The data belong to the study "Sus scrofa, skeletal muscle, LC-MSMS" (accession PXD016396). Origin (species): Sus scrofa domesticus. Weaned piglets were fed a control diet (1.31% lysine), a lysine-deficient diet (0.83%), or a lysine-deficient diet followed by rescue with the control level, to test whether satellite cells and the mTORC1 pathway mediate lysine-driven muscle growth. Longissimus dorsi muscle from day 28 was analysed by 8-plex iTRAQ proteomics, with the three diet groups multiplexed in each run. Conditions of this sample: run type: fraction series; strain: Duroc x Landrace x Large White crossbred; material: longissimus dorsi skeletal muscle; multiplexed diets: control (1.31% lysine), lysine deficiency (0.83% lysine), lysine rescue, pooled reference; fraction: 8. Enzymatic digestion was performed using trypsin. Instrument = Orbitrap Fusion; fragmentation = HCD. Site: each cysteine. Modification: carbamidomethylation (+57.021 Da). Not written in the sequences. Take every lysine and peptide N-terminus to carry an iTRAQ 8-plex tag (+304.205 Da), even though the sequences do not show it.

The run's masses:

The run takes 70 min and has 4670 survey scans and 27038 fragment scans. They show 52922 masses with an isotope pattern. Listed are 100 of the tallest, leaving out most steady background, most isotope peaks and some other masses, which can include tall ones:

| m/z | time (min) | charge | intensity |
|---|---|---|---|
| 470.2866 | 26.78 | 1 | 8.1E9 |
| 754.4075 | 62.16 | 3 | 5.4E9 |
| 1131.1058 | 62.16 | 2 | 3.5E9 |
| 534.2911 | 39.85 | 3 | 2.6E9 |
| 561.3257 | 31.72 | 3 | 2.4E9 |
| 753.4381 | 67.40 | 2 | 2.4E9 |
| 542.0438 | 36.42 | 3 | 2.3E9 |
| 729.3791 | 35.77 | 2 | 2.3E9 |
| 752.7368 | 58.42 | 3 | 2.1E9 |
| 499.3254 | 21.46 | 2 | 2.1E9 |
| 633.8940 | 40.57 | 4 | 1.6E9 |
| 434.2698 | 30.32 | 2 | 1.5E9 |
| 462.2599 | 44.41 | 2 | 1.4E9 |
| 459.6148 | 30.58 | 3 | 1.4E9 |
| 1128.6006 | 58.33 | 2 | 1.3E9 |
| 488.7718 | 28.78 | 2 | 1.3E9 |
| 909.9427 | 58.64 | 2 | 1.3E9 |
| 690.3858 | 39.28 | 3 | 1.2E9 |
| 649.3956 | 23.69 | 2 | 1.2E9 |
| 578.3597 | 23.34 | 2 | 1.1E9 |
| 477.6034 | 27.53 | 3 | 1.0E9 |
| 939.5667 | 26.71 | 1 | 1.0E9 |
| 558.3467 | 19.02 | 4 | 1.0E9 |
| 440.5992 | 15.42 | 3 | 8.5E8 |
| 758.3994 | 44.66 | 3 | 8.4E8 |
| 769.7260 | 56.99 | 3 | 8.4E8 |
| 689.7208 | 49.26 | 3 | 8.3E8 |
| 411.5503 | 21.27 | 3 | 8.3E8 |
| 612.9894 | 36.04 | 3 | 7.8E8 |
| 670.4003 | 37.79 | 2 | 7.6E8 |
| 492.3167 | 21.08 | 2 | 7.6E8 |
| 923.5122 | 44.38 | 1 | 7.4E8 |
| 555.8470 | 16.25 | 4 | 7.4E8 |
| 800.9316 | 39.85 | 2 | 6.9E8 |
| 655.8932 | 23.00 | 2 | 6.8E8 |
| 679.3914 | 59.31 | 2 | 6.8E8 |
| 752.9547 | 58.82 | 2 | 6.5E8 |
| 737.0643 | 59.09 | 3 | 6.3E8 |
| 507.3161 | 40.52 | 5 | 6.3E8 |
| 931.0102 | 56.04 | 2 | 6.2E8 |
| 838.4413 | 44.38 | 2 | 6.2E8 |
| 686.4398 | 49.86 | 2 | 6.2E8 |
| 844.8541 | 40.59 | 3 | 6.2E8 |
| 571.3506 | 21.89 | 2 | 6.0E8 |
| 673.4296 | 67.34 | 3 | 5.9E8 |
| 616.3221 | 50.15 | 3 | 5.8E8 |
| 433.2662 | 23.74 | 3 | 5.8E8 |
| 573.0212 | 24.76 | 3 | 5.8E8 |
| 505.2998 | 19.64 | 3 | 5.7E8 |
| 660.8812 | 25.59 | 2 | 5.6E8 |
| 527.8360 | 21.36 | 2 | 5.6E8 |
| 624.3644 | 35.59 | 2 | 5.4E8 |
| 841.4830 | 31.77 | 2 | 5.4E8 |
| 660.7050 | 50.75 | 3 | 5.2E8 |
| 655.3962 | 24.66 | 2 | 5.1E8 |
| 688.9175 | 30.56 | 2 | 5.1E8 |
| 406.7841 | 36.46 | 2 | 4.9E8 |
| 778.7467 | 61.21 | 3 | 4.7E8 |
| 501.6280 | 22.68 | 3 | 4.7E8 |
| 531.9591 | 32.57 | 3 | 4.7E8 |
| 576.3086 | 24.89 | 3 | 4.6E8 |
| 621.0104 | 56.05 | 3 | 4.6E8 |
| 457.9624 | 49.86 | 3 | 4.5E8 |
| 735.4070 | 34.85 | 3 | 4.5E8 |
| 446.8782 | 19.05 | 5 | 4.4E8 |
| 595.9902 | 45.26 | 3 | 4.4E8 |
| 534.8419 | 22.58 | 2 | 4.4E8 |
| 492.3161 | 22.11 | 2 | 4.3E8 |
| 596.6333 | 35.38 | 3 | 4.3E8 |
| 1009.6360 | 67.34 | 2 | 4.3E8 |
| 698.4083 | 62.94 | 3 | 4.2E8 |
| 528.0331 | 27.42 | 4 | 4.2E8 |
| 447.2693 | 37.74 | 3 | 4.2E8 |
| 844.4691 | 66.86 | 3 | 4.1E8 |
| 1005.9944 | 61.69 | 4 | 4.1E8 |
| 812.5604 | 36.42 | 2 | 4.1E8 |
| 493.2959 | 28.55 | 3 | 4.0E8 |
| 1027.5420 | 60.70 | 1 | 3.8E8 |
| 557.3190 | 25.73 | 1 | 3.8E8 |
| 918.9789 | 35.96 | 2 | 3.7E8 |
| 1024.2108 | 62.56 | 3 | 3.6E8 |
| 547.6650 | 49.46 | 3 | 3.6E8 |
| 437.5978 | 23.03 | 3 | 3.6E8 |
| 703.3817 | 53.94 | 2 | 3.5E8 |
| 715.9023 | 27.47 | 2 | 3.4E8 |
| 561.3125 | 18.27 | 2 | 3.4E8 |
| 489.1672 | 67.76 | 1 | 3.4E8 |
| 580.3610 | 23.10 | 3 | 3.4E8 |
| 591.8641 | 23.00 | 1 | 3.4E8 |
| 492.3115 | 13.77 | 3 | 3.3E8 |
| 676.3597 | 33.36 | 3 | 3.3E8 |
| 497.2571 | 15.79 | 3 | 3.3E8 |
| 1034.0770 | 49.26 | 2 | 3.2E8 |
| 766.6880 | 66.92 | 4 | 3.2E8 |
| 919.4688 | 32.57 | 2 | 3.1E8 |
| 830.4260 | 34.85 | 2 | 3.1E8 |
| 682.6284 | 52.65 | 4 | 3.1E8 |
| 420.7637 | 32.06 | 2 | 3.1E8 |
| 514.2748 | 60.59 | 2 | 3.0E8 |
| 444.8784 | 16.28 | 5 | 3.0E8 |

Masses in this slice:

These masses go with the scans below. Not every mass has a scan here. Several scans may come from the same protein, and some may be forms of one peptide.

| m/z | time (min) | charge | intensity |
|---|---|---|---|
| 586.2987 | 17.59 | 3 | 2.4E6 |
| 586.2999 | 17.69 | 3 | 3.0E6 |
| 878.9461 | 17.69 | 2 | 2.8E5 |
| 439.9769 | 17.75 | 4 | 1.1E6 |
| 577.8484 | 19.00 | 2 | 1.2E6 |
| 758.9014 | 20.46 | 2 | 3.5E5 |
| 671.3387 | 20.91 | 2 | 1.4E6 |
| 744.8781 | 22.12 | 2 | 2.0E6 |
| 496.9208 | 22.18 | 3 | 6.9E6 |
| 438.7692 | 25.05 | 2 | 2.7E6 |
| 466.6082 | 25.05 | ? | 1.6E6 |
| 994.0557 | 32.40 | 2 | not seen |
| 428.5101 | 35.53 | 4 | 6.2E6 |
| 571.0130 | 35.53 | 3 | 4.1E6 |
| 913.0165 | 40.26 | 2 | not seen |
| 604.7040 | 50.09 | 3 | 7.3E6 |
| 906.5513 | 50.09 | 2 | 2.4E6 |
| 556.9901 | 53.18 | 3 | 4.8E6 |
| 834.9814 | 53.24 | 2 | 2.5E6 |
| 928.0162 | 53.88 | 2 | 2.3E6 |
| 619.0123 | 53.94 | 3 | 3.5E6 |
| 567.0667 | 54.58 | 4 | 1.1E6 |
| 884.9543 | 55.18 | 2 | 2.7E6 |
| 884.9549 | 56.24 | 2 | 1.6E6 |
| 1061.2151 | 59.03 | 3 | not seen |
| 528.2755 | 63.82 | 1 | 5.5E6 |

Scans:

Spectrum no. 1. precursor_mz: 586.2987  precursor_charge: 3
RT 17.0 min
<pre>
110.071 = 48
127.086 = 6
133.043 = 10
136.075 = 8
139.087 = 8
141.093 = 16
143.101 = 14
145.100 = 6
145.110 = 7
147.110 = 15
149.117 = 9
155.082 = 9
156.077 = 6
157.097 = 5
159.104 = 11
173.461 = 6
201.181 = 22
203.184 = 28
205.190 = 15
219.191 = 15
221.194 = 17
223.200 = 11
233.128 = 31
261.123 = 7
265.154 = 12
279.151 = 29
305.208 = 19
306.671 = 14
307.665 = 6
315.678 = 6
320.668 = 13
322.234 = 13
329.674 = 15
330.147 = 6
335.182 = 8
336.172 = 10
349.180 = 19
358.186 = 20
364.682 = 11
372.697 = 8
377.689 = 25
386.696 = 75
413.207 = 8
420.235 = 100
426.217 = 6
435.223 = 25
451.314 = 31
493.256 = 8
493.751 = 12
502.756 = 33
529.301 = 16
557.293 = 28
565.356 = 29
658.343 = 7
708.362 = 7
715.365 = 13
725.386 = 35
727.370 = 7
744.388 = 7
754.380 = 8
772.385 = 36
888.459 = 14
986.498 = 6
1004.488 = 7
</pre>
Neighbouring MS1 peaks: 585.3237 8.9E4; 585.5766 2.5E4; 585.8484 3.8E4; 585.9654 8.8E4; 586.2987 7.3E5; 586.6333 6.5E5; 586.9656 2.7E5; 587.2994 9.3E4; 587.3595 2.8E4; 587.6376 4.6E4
Peaks accounted for: immonium H (110.07), internal-GP-CO (127.09), immonium C(cam) (133.04), immonium Y (136.08), internal-GP (155.08), internal-PY-CO (233.13), internal-PY (261.12), b2²⁺ (279.15), b3-H2O²⁺ (320.67), b3²⁺ (329.67), b4-H2O²⁺ (349.18), b4²⁺ (358.19), b5-H2O²⁺ (377.69), b5²⁺ (386.70), b1 (420.24), b6-H2O²⁺ (426.22), b6²⁺ (435.22), y1 (451.31), y5²⁺ (493.26), a2 (529.30), b2 (557.29), y2 (565.36), b3 (658.34), y3-NH3 (708.36), b4 (715.37), y3 (725.39), a5 (744.39), b5-H2O (754.38), b5 (772.39), y4 (888.46)
Proposed peptide: DHTGGPYCNK
Match probability: 99%

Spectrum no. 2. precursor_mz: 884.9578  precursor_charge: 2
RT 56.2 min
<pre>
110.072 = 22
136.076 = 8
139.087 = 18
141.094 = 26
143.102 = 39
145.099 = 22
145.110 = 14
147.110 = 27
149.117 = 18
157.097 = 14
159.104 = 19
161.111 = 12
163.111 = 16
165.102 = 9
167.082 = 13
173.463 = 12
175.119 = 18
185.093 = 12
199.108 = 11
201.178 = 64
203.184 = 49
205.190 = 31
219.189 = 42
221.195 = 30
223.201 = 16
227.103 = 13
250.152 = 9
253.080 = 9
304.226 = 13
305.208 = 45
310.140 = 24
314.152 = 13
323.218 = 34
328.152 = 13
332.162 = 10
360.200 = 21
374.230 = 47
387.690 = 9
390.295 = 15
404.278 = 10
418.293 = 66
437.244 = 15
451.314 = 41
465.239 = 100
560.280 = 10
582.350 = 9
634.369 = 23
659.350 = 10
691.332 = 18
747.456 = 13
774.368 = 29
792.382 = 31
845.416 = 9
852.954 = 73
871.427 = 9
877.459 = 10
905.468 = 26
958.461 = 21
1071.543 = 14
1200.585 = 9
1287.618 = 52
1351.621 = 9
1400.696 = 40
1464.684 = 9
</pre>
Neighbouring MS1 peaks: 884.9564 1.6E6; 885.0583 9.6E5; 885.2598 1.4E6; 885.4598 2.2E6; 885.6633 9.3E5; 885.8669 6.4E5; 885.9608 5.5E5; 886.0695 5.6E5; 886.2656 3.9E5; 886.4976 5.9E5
Peaks accounted for: y1 (175.12), y3 (360.20), b1 (418.29), y5 (560.28), b3 (634.37), y6 (659.35), b4 (747.46), precursor-CH4SO²⁺ (852.95), y8-CH4SO (871.43), y9-CH4SO (958.46), y10-CH4SO (1071.54), y11-CH4SO (1200.59), y12-CH4SO (1287.62), y12 (1351.62)
Proposed peptide: ISEISM[+15.9949]EVAEQGR
Match probability: 90%

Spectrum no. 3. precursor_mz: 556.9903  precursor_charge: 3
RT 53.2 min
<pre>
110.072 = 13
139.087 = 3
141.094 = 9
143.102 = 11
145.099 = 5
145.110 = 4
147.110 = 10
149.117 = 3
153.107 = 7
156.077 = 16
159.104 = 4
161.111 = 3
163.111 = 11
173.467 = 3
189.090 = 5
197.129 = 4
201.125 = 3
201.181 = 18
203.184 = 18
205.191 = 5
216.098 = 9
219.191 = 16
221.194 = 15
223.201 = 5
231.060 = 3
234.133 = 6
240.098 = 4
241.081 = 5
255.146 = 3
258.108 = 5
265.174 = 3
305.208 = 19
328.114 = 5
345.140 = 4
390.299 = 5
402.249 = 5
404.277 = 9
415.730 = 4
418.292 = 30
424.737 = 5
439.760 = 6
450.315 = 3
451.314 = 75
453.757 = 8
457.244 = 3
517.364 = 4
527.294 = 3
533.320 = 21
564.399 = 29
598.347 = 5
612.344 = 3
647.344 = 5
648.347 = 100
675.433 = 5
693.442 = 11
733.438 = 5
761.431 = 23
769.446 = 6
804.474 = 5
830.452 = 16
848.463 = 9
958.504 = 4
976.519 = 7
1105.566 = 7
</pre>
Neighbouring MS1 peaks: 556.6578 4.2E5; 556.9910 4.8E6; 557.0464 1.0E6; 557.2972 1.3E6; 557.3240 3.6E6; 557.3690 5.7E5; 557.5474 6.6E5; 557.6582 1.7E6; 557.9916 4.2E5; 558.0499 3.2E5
Peaks accounted for: internal-SQ (216.10), internal-DD (231.06), internal-QE-H2O (240.10), internal-QE (258.11), internal-SQE (345.14), a1 (390.30), y4-H2O²⁺ (402.25), b1 (418.29), y1 (451.31), b2 (533.32), y2 (564.40), b3 (648.35), y3-H2O (675.43), y3 (693.44), a4 (733.44), b4 (761.43), y4-NH3 (804.47), b5-H2O (830.45), b5 (848.46), b6-H2O (958.50), b6 (976.52), b7 (1105.57)
Proposed peptide: IDDLSQEIK
Match probability: 99%

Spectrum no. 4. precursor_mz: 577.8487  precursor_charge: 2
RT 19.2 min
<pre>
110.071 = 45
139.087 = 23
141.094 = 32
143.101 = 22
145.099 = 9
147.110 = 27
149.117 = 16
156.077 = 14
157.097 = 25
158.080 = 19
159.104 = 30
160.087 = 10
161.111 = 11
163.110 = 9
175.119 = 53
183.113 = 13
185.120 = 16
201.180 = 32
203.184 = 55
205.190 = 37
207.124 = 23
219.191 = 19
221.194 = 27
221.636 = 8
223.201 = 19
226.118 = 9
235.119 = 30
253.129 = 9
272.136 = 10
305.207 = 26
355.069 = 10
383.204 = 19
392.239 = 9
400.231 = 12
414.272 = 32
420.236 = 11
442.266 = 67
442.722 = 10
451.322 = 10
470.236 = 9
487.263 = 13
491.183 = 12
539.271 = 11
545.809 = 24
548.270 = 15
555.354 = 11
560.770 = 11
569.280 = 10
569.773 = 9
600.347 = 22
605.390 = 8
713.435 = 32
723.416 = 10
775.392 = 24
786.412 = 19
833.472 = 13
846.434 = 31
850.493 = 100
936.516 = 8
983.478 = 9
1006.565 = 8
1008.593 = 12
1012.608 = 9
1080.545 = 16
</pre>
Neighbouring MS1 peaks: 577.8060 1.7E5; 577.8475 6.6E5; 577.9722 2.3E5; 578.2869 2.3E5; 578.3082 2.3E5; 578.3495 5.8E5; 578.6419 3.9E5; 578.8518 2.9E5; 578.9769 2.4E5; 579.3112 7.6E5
Peaks accounted for: immonium H (110.07), y1 (175.12), y3-NH3 (383.20), y3 (400.23), a1 (414.27), b1 (442.27), y4-NH3 (470.24), y4 (487.26), b2 (555.35), y5 (600.35), y6 (713.44)
Proposed peptide: HLLSPQR
Match probability: 65%
Other possibilities: none of these 35%

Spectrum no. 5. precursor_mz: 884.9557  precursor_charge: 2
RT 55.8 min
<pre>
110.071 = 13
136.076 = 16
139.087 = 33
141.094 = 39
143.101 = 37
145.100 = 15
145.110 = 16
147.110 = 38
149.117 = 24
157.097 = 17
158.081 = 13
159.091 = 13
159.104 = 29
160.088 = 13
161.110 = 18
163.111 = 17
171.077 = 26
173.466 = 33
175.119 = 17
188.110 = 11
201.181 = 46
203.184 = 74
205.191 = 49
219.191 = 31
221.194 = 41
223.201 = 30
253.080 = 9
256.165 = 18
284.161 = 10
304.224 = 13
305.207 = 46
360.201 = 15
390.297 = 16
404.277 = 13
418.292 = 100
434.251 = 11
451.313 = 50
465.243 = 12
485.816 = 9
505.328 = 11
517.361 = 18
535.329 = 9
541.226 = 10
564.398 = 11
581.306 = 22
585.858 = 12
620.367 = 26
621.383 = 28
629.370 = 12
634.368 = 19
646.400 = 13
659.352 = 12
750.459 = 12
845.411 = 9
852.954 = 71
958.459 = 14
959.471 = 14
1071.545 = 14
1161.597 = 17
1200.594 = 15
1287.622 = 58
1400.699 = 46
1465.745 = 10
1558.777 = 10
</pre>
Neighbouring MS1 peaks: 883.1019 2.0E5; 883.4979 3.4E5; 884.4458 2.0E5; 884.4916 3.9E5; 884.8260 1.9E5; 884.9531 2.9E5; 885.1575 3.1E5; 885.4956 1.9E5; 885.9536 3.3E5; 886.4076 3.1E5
Same precursor as scan 2 and at about the same time. The peaks in common include scan 2's b1, b3, y1, y3 and y6.
Peaks accounted for: y1 (175.12), y3 (360.20), a1 (390.30), b1 (418.29), b2 (505.33), b3 (634.37), y6 (659.35), precursor-CH4SO²⁺ (852.95), y9-CH4SO (958.46), y9-CH4SO+i (959.47), y10-CH4SO (1071.55), y11-CH4SO (1200.59), y12-CH4SO (1287.62)
Proposed peptide: ISEISM[+15.9949]EVAEQGR
Match probability: 90%

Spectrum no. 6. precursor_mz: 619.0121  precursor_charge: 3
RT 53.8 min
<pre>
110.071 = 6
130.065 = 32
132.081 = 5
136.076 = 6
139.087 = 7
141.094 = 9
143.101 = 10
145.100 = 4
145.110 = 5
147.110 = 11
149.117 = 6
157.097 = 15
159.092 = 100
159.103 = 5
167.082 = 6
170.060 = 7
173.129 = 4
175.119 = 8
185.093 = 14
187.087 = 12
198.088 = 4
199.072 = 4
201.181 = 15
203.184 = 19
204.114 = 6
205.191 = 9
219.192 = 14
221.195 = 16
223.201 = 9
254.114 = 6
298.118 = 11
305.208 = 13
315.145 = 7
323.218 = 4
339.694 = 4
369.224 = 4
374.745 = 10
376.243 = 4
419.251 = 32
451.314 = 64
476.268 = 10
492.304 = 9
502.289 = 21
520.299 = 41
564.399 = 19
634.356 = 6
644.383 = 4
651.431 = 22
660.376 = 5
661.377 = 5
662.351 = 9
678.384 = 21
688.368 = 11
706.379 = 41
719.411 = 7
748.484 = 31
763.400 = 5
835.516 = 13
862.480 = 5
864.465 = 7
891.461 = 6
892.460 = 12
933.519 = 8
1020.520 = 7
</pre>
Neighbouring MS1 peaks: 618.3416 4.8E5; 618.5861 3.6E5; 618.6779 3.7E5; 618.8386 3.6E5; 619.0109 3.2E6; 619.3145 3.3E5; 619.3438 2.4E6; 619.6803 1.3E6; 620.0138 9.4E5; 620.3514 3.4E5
Peaks accounted for: internal-SP-CO (157.10), immonium W (159.09), internal-SP-H2O (167.08), internal-SP (185.09), internal-WQ (315.15), y4²⁺ (374.75), b1 (419.25), y1 (451.31), a2 (492.30), b2-H2O (502.29), b2 (520.30), y2 (564.40), y3 (651.43), a3 (678.38), b3-H2O (688.37), b3 (706.38), y4 (748.48), y5 (835.52), a4 (864.47), b4 (892.46), b5 (1020.52)
Proposed peptide: NTWWQSPSIK
Match probability: 99%

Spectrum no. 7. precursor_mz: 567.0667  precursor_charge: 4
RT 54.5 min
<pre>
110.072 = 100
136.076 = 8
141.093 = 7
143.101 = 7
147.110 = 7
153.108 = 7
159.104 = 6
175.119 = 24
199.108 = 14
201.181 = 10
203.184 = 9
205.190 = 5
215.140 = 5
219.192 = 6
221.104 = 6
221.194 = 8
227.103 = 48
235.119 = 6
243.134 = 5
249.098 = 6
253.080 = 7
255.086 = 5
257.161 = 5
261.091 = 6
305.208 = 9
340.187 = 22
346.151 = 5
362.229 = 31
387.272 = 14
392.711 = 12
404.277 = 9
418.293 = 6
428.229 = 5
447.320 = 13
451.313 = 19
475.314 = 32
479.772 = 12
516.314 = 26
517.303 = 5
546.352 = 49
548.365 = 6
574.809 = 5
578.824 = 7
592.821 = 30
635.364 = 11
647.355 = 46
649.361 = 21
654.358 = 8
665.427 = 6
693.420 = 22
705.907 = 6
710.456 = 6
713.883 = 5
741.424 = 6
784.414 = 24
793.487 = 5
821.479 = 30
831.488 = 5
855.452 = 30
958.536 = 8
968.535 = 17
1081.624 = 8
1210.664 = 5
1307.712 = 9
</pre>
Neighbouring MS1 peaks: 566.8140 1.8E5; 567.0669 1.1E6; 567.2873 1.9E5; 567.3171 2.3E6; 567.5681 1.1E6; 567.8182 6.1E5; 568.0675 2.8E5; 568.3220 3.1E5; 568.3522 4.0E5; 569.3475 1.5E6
Peaks accounted for: immonium H (110.07), y1 (175.12), internal-PE-CO (199.11), internal-EI-CO (215.14), internal-PE (227.10), internal-HP (235.12), internal-EI (243.13), y2-NH3 (257.16), internal-ME (261.09), internal-PEI (340.19), b1 (362.23), y3 (387.27), y6²⁺ (392.71), y7²⁺ (428.23), a2 (447.32), b2 (475.31), b6²⁺ (479.77), y4 (516.31), b3 (546.35), b8²⁺ (592.82), y5 (647.36), b9²⁺ (649.36), y11²⁺ (654.36), a4 (665.43), b4 (693.42), b10²⁺ (705.91), y12-H2O²⁺ (713.88), b11²⁺ (741.42), y6 (784.41), a5 (793.49), b5 (821.48), y7 (855.45), b6 (958.54), y8 (968.54), y9 (1081.62), y10 (1210.66), y11 (1307.71)
Proposed peptide: GIAFQHPEIIAHMELVR
Match probability: 99%

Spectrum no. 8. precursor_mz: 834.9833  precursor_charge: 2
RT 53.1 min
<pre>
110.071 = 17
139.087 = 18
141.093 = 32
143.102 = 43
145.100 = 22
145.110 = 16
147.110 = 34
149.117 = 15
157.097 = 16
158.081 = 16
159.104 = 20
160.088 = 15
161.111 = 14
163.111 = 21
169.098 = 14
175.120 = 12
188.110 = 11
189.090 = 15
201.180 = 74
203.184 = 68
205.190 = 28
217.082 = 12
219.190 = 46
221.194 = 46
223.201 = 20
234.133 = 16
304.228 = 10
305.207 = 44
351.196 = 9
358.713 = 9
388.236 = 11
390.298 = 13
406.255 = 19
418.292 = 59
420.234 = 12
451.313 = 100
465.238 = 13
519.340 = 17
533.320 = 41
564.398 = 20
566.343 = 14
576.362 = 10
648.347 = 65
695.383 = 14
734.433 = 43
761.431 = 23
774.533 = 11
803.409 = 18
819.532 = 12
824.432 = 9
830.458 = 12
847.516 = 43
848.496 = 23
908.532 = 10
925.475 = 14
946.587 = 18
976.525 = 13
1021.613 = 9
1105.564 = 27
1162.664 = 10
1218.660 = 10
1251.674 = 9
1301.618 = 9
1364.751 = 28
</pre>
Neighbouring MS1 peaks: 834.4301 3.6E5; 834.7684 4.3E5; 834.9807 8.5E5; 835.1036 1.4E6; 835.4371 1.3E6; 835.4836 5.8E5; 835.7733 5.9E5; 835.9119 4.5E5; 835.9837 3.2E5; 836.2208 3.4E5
The same neutral mass as scan 3, in a different charge state and at about the same time. Shared peaks include that scan's b1, b2, b3, b4, b6, b7, y1 and y2.
Peaks accounted for: a1 (390.30), b1 (418.29), y1 (451.31), b2 (533.32), y2 (564.40), b3 (648.35), b4 (761.43), b5-H2O (830.46), y5 (908.53), b6 (976.53), y6 (1021.61), b7 (1105.56), b8 (1218.66), y8 (1251.67)
Proposed peptide: IDDLSQEIK
Match probability: 99%

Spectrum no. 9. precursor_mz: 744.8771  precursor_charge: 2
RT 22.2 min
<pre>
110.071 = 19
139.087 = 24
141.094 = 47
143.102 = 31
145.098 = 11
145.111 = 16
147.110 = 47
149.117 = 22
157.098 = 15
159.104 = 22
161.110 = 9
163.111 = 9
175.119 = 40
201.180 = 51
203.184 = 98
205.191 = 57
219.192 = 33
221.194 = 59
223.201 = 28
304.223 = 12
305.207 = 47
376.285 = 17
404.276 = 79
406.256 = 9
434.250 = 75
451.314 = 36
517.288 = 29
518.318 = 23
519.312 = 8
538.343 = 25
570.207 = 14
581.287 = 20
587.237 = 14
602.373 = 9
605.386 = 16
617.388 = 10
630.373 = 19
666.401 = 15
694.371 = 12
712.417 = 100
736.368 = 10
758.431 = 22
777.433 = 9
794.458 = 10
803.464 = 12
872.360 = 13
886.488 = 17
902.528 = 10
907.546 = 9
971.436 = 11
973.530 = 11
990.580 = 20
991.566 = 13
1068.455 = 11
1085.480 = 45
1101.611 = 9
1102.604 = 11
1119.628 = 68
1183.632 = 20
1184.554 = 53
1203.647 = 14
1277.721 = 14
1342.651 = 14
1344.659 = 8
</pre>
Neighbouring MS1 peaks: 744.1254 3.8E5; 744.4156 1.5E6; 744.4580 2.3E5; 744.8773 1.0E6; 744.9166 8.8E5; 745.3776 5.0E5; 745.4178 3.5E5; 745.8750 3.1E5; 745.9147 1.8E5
Peaks accounted for: immonium H (110.07), y1 (175.12), a1 (376.29), b1 (404.28), b2 (518.32), y4-NH3 (570.21), y4 (587.24), b3 (617.39), precursor-NH3²⁺ (736.37), b5 (803.46), y7 (872.36), b6 (902.53), y8 (971.44), y9-NH3 (1068.46), y9 (1085.48)
Proposed peptide: VNVEGVHCDR
Match probability: 99%

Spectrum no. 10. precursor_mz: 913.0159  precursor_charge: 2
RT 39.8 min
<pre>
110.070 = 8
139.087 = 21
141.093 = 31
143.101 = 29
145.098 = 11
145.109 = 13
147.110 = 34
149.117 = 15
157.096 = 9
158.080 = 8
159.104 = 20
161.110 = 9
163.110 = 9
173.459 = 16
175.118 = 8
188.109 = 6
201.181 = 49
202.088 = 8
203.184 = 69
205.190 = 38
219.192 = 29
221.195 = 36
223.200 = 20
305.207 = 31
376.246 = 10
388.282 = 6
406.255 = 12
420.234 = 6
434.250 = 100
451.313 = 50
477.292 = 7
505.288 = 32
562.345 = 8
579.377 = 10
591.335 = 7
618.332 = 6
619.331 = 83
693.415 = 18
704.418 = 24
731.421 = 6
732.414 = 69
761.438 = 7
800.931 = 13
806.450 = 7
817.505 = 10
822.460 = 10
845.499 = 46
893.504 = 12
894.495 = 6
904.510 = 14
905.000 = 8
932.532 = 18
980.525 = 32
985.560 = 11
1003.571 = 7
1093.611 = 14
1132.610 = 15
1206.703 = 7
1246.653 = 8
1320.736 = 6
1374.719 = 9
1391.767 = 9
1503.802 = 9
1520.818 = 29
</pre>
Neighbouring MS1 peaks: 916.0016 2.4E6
Peaks accounted for: a1 (406.26), b1 (434.25), y1 (451.31), a2 (477.29), b2 (505.29), y2-NH3 (562.35), y2 (579.38), a3 (591.34), b3 (619.33), y3 (693.42), a4 (704.42), b4 (732.41), a5 (817.51), y4 (822.46), b5 (845.50), y5 (893.50), precursor-NH3²⁺ (904.51), b6 (932.53), y6 (980.53), b7-H2O (985.56), b7 (1003.57), y7 (1093.61), b8 (1132.61), y8 (1206.70), b9 (1246.65), y9 (1320.74), b10 (1374.72), y10 (1391.77)
Proposed peptide: EANLLSAENQK
Match probability: 99%

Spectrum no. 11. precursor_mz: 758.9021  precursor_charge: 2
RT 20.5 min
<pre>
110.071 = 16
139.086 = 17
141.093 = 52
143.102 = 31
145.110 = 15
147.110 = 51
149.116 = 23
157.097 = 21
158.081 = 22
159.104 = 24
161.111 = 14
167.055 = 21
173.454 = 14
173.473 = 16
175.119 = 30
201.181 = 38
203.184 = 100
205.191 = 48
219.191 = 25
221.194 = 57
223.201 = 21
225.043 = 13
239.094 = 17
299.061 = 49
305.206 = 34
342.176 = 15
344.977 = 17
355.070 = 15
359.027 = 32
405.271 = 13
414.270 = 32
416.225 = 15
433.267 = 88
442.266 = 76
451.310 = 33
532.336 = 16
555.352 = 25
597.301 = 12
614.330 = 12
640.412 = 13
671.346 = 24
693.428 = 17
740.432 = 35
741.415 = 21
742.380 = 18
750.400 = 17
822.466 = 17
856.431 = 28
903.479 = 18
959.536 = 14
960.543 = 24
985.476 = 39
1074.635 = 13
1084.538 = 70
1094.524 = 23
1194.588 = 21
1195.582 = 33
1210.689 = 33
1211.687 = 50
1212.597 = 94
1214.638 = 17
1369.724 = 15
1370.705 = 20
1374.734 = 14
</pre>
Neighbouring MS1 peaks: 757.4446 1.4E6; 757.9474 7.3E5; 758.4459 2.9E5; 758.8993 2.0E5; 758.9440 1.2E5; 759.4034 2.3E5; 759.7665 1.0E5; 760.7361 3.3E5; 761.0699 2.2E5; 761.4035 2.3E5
Peaks accounted for: y1 (175.12), y3-NH3 (342.18), a1 (405.27), y4 (416.23), b1 (433.27), b2 (532.34), y6-NH3 (597.30), y6 (614.33), y7 (671.35), y8 (742.38), precursor-NH3²⁺ (750.40), y9 (856.43), b6 (903.48), y10 (985.48), y11 (1084.54)
Proposed peptide: QVENAGPTGPSR
Match probability: 99%

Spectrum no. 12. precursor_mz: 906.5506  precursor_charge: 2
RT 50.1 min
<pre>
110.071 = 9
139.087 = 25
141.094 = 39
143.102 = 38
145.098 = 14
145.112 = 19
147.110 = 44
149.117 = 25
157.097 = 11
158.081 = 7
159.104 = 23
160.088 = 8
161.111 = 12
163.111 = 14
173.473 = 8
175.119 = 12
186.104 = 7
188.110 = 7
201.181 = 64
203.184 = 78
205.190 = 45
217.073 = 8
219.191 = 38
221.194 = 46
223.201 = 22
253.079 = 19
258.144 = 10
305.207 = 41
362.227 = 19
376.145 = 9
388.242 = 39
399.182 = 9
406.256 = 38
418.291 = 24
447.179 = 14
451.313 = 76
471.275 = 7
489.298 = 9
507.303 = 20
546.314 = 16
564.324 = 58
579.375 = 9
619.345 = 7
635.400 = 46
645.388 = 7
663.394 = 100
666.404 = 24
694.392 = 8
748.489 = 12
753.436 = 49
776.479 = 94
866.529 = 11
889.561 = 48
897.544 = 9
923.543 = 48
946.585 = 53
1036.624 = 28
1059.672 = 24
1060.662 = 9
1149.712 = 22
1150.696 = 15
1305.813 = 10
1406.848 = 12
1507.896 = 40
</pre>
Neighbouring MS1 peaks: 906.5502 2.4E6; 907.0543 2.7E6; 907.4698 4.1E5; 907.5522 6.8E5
Peaks accounted for: internal-GV (157.10), internal-TGV (258.14), b1 (406.26), y1 (451.31), b2-H2O (489.30), b2 (507.30), b3-H2O (546.31), b3 (564.32), y2 (579.38), a4 (635.40), b4-H2O (645.39), b4 (663.39), y3 (666.40), y4 (753.44), b5 (776.48), y5 (866.53), b6 (889.56), precursor-H2O²⁺ (897.54), y6 (923.54), b7 (946.59), y7 (1036.62), b8 (1059.67), y8 (1149.71), y10 (1305.81), y11 (1406.85)
Proposed peptide: TTGVLLGISSQK
Match probability: 99%

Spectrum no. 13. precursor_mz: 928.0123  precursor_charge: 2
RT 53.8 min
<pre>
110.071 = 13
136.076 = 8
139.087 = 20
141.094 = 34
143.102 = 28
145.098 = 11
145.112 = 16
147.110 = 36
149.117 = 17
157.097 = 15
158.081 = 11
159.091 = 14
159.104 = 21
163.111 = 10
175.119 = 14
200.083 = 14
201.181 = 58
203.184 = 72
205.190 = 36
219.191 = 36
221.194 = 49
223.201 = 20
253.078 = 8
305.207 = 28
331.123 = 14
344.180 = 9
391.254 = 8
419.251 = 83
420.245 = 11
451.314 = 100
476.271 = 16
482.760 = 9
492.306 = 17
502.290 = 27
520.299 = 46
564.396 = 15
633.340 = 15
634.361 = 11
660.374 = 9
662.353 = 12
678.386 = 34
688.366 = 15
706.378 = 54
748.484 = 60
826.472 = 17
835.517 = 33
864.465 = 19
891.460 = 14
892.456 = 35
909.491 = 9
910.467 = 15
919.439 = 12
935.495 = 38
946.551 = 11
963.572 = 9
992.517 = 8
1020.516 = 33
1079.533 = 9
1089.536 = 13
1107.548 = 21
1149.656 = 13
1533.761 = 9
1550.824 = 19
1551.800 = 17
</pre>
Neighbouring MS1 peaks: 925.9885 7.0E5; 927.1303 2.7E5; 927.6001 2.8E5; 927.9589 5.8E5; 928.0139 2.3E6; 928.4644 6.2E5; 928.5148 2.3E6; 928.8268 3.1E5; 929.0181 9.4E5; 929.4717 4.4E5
The same neutral mass as scan 6, at another charge and at about the same time. Shared peaks include scan 6's b2, b3, b4, b5, y1, y2, y4 and y5.
Peaks accounted for: immonium W (159.09), a1 (391.25), b1 (419.25), y1 (451.31), a2 (492.31), b2-H2O (502.29), b2 (520.30), y2 (564.40), a3 (678.39), b3-H2O (688.37), b3 (706.38), y4 (748.48), y5 (835.52), a4 (864.47), b4 (892.46), y6-NH3 (946.55), y6 (963.57), a5 (992.52), b5 (1020.52), b6-H2O (1089.54), b6 (1107.55), y7 (1149.66)
Proposed peptide: NTWWQSPSIK
Match probability: 99%

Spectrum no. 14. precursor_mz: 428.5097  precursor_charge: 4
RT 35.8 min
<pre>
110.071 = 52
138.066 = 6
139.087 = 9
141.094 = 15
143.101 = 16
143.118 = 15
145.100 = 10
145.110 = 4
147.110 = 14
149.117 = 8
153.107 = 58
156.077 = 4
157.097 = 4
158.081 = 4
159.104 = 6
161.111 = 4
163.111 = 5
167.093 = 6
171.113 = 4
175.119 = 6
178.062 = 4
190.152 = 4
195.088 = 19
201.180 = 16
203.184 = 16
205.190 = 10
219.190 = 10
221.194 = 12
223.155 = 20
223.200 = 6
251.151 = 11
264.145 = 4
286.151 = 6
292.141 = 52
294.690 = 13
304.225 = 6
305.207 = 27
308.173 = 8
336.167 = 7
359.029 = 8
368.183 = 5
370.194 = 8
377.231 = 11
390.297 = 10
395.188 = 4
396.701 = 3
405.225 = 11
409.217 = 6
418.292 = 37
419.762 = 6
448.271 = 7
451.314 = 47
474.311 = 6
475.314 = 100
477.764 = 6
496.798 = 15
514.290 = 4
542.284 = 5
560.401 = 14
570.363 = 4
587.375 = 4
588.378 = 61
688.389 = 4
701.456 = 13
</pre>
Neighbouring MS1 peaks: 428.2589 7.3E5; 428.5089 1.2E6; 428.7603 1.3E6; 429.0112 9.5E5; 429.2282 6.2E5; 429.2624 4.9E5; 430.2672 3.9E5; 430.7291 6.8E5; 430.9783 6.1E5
Peaks accounted for: immonium H (110.07), internal-GI-CO (143.12), internal-GH-CO (167.09), internal-GI (171.11), internal-GH (195.09), internal-HI-CO (223.16), internal-HI (251.15), internal-PGH (292.14), y2²⁺ (294.69), a1 (390.30), b1 (418.29), y4²⁺ (419.76), y5²⁺ (448.27), y1 (451.31), b2 (475.31), y6²⁺ (496.80), a3 (560.40), y2-H2O (570.36), y2 (588.38), y3 (701.46)
Proposed peptide: IGIMPGHIHK
Match probability: 99%

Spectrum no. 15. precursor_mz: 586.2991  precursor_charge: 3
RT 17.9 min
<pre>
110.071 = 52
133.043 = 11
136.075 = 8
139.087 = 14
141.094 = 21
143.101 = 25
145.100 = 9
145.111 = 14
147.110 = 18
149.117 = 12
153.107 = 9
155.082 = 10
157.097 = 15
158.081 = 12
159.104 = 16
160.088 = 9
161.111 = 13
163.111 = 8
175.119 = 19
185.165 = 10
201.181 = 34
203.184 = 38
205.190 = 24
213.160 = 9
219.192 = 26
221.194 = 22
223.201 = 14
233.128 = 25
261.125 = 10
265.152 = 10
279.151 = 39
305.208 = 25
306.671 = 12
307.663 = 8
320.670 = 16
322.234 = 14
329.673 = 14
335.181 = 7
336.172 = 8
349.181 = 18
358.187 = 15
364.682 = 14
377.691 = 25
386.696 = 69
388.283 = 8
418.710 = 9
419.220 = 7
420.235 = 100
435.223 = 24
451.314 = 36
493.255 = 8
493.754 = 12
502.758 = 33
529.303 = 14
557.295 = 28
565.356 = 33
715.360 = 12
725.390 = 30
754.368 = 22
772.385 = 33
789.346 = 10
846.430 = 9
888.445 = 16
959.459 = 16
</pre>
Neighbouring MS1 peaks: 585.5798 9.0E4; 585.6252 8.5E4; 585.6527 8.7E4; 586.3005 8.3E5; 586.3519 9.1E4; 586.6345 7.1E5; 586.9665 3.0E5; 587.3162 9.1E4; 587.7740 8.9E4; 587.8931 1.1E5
The same precursor as scan 1. The peaks in common include scan 1's b5, b5²⁺, b6²⁺, y1, y2, y3, y4 and y5²⁺.
Peaks accounted for: immonium H (110.07), immonium C(cam) (133.04), immonium Y (136.08), internal-GP (155.08), b2²⁺ (279.15), whole tag (305.21), b3-H2O²⁺ (320.67), b3²⁺ (329.67), b4-H2O²⁺ (349.18), b4²⁺ (358.19), b5-H2O²⁺ (377.69), b5²⁺ (386.70), b1 (420.24), b6²⁺ (435.22), y1 (451.31), y5²⁺ (493.26), a2 (529.30), b2 (557.30), y2 (565.36), b4 (715.36), y3 (725.39), b5-H2O (754.37), b5 (772.39), y4 (888.45)
Proposed peptide: DHTGGPYCNK
Match probability: 99%

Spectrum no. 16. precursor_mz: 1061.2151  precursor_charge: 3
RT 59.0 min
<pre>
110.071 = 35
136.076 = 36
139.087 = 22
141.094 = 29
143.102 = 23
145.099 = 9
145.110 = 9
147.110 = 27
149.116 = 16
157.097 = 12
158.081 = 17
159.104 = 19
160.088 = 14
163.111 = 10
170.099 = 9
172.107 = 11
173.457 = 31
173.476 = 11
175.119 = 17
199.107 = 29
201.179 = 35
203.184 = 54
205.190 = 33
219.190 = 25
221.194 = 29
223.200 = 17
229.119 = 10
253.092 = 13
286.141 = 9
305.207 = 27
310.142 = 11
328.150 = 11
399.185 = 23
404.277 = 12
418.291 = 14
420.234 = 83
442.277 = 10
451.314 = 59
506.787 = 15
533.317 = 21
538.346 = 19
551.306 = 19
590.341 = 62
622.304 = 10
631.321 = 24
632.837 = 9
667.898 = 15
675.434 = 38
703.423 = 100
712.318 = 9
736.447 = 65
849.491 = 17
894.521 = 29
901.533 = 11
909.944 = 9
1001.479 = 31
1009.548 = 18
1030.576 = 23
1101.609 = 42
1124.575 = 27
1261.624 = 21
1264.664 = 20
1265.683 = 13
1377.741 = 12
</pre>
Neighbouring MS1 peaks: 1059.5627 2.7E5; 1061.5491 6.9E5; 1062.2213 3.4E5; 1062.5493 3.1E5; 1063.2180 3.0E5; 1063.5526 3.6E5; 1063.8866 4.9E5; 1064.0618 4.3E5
Peaks accounted for: immonium H (110.07), immonium Y (136.08), internal-PT (199.11), internal-VE (229.12), internal-HD (253.09), internal-PTE (328.15), internal-PTEA (399.19), b1 (420.23), y1 (451.31), b2 (533.32), y2 (538.35), b3 (590.34), y9-H2O²⁺ (622.30), y9²⁺ (631.32), a4 (675.43), b4 (703.42), y4 (736.45), y6 (894.52), b6 (901.53), y7 (1009.55), b7 (1030.58), b8 (1101.61), y8 (1124.58), y9 (1261.62), b9 (1264.66), b10 (1377.74)
Proposed peptide: DLGLPTEAYISVEEVHDDGTPTSK
Match probability: 99%

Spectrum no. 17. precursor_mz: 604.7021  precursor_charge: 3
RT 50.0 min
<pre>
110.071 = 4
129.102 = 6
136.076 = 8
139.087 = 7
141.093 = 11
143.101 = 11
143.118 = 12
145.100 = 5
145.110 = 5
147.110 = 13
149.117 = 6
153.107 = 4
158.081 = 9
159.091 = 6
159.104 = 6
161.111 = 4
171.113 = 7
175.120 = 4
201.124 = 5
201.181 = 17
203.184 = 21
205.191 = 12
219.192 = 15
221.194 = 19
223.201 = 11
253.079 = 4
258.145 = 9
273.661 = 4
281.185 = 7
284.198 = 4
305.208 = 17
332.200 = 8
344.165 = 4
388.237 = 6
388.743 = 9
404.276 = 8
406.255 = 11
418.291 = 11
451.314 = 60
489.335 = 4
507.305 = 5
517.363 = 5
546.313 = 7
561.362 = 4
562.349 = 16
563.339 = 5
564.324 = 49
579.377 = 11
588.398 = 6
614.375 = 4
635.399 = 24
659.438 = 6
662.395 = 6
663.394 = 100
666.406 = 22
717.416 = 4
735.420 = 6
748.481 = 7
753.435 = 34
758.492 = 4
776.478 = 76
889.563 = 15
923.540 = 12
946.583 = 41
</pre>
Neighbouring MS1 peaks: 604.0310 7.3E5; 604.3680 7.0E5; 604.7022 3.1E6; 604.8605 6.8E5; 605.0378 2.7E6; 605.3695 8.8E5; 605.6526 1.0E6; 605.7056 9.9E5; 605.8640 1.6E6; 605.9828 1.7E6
Same neutral mass as scan 12, in a different charge state and at about the same time. Shared peaks include that scan's b5, b6, b7, y1, y2, y3, y4 and y6.
Peaks accounted for: internal-LG-CO (143.12), internal-LG (171.11), internal-IS (201.12), internal-TGV (258.15), internal-LLG (284.20), b1 (406.26), y1 (451.31), b2 (507.31), b3-H2O (546.31), y2-H2O (561.36), y2-NH3 (562.35), b3 (564.32), y2 (579.38), a4 (635.40), b4 (663.39), y3 (666.41), y4-H2O (735.42), a5 (748.48), y4 (753.44), b5 (776.48), b6 (889.56), y6 (923.54), b7 (946.58)
Proposed peptide: TTGVLLGISSQK
Match probability: 99%

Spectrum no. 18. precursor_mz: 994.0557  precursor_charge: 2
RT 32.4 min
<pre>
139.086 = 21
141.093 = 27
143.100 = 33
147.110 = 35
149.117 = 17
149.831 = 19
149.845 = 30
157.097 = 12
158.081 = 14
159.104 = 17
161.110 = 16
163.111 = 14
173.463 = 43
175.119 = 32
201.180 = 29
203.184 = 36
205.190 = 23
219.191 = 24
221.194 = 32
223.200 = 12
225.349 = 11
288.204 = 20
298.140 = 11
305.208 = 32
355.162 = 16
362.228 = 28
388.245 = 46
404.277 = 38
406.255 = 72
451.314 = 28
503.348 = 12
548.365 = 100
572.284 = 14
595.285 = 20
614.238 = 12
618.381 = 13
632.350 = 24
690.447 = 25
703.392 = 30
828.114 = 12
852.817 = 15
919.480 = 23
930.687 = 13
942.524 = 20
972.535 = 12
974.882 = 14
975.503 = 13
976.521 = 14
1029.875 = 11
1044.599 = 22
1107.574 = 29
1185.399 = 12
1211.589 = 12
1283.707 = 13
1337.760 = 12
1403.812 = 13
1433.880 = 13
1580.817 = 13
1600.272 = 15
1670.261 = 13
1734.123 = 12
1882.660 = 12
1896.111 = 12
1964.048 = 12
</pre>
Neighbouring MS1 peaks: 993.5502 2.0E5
Peaks accounted for: internal-PEA (298.14), whole tag (305.21), b1 (406.26), y1 (451.31), y2 (548.37), b3 (632.35), y4 (690.45), b4 (703.39), b7 (942.52), y8 (1044.60), y11 (1283.71), y12-NH3 (1337.76), y14 (1580.82)
Proposed peptide: TPEAPAAPAADAAPK isolated at M+1
Match probability: 99%

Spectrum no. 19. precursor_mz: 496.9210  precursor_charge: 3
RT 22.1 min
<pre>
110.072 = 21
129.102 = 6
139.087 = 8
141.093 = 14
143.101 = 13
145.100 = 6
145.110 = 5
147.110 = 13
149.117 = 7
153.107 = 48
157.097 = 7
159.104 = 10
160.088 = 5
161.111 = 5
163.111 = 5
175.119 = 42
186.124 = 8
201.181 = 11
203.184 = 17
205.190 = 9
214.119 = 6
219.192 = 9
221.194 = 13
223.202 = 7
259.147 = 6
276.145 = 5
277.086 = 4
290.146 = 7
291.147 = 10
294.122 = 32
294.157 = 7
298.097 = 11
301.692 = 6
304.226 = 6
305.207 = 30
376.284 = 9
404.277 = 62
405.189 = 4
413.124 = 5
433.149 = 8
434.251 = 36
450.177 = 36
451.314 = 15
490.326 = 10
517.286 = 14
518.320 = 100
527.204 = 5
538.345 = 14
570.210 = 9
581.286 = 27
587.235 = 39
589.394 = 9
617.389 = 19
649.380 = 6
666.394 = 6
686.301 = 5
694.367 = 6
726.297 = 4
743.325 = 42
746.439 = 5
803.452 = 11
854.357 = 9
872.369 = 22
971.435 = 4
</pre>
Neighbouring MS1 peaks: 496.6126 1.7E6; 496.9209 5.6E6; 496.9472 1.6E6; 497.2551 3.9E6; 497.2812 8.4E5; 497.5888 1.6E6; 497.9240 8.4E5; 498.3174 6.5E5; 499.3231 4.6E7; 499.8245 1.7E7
Same neutral mass as scan 9, at another charge and at about the same time. The peaks in common include that scan's b1, b2, b3, b5, y1, y4, y7 and y8.
Peaks accounted for: immonium H (110.07), internal-GV-CO (129.10), internal-GV (157.10), y1 (175.12), internal-NV-CO (186.12), internal-NV (214.12), y2 (290.15), y4²⁺ (294.12), internal-GVH (294.16), internal-HC (298.10), a1 (376.28), b1 (404.28), internal-HCD (413.12), y3-NH3 (433.15), y3 (450.18), a2 (490.33), b2 (518.32), y4-NH3 (570.21), y4 (587.24), a3 (589.39), b3 (617.39), y5 (686.30), y6-NH3 (726.30), y6 (743.33), b4 (746.44), b5 (803.45), y7-H2O (854.36), y7 (872.37), y8 (971.44)
Proposed peptide: VNVEGVHCDR
Match probability: 99%

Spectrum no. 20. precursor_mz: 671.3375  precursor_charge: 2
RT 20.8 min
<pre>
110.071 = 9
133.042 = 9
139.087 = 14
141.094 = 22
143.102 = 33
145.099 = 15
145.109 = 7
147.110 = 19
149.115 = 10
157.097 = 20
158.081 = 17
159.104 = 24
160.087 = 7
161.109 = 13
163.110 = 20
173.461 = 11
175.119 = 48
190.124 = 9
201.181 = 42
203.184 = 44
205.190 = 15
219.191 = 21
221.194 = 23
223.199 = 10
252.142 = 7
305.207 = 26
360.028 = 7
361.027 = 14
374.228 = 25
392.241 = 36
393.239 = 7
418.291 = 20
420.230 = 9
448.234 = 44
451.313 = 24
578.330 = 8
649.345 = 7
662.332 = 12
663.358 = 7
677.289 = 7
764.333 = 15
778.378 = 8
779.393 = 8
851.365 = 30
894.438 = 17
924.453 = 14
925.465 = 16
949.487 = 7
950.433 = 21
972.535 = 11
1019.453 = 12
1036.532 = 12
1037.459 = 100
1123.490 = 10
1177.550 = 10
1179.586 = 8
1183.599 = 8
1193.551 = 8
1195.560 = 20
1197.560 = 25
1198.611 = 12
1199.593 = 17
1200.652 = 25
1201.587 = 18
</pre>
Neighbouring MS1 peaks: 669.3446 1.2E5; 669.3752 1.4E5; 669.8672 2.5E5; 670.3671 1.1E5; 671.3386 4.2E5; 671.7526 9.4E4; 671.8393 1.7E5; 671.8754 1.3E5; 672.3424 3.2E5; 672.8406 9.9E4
Peaks accounted for: immonium C(cam) (133.04), y1 (175.12), b1 (392.24), y3 (448.23), precursor-H2O²⁺ (662.33), y7 (764.33), y8 (851.37), b7 (894.44), y9 (950.43)
Proposed peptide: SVSSGGDCIR
Match probability: 99%

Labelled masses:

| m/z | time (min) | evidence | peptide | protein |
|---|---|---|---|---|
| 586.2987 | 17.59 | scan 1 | DHTGGPYCNK | Laminin subunit alpha-2 (A0A8D1AS40) |
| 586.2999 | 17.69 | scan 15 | DHTGGPYCNK | Laminin subunit alpha-2 (A0A8D1AS40) |
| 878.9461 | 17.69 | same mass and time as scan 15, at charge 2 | DHTGGPYCNK | Laminin subunit alpha-2 (A0A8D1AS40) |
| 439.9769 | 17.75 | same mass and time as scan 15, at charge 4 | DHTGGPYCNK | Laminin subunit alpha-2 (A0A8D1AS40) |
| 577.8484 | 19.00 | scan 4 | HLLSPQR (uncertain) | Laminin subunit alpha-2 (A0A8D1AS40), if the peptide is right |
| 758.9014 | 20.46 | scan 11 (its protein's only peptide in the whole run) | QVENAGPTGPSR | Septin-9 isoform b (A0A480MI58) (rests on one peptide) |
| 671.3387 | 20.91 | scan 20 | SVSSGGDCIR | Laminin subunit alpha-2 (A0A8D1AS40) |
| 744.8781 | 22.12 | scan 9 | VNVEGVHCDR | Laminin subunit alpha-2 (A0A8D1AS40) |
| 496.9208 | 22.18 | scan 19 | VNVEGVHCDR | Laminin subunit alpha-2 (A0A8D1AS40) |
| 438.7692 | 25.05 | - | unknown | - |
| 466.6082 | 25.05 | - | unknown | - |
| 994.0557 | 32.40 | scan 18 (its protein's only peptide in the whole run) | TPEAPAAPAADAAPK isolated at M+1 | Septin-9 isoform b (A0A480MI58) (rests on one peptide) |
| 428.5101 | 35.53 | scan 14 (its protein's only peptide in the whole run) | IGIMPGHIHK | SUCLG1 (rests on one peptide) |
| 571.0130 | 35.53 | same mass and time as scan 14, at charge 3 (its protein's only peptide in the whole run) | IGIMPGHIHK | SUCLG1 (rests on one peptide) |
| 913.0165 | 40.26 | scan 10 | EANLLSAENQK | Laminin subunit alpha-2 (A0A8D1AS40) |
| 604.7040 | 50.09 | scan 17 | TTGVLLGISSQK | Laminin subunit alpha-2 (A0A8D1AS40) |
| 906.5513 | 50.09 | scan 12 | TTGVLLGISSQK | Laminin subunit alpha-2 (A0A8D1AS40) |
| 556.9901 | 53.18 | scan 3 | IDDLSQEIK | Laminin subunit alpha-2 (A0A8D1AS40) |
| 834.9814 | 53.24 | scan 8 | IDDLSQEIK | Laminin subunit alpha-2 (A0A8D1AS40) |
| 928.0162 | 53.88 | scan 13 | NTWWQSPSIK | Laminin subunit alpha-2 (A0A8D1AS40) |
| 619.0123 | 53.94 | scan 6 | NTWWQSPSIK | Laminin subunit alpha-2 (A0A8D1AS40) |
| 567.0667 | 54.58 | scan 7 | GIAFQHPEIIAHMELVR | Laminin subunit alpha-2 (A0A8D1AS40) |
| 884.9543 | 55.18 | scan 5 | ISEISM[+15.9949]EVAEQGR | Laminin subunit alpha-2 (A0A8D1AS40) |
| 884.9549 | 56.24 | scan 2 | ISEISM[+15.9949]EVAEQGR | Laminin subunit alpha-2 (A0A8D1AS40) |
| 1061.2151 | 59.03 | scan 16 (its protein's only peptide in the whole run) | DLGLPTEAYISVEEVHDDGTPTSK | PSMD7 (rests on one peptide) |
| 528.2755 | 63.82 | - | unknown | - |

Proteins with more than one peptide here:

- Scans 1, 2, 3, 5, 6, 7, 8, 9, 10, 12, 13, 15, 17, 19 and 20: 9 peptides of Laminin subunit alpha-2 (A0A8D1AS40). These scans cover residues 111-120, 801-810, 1249-1258, 1320-1336, 1465-1477, 1910-1920, 1985-1993, 2256-2265 and 3083-3094 of its 3232 residues. Scan 4 may belong here too.
- Scans 11 and 18: 2 peptides of Septin-9 isoform b (A0A480MI58). These scans cover residues 288-299 and 342-356 of its 756 residues.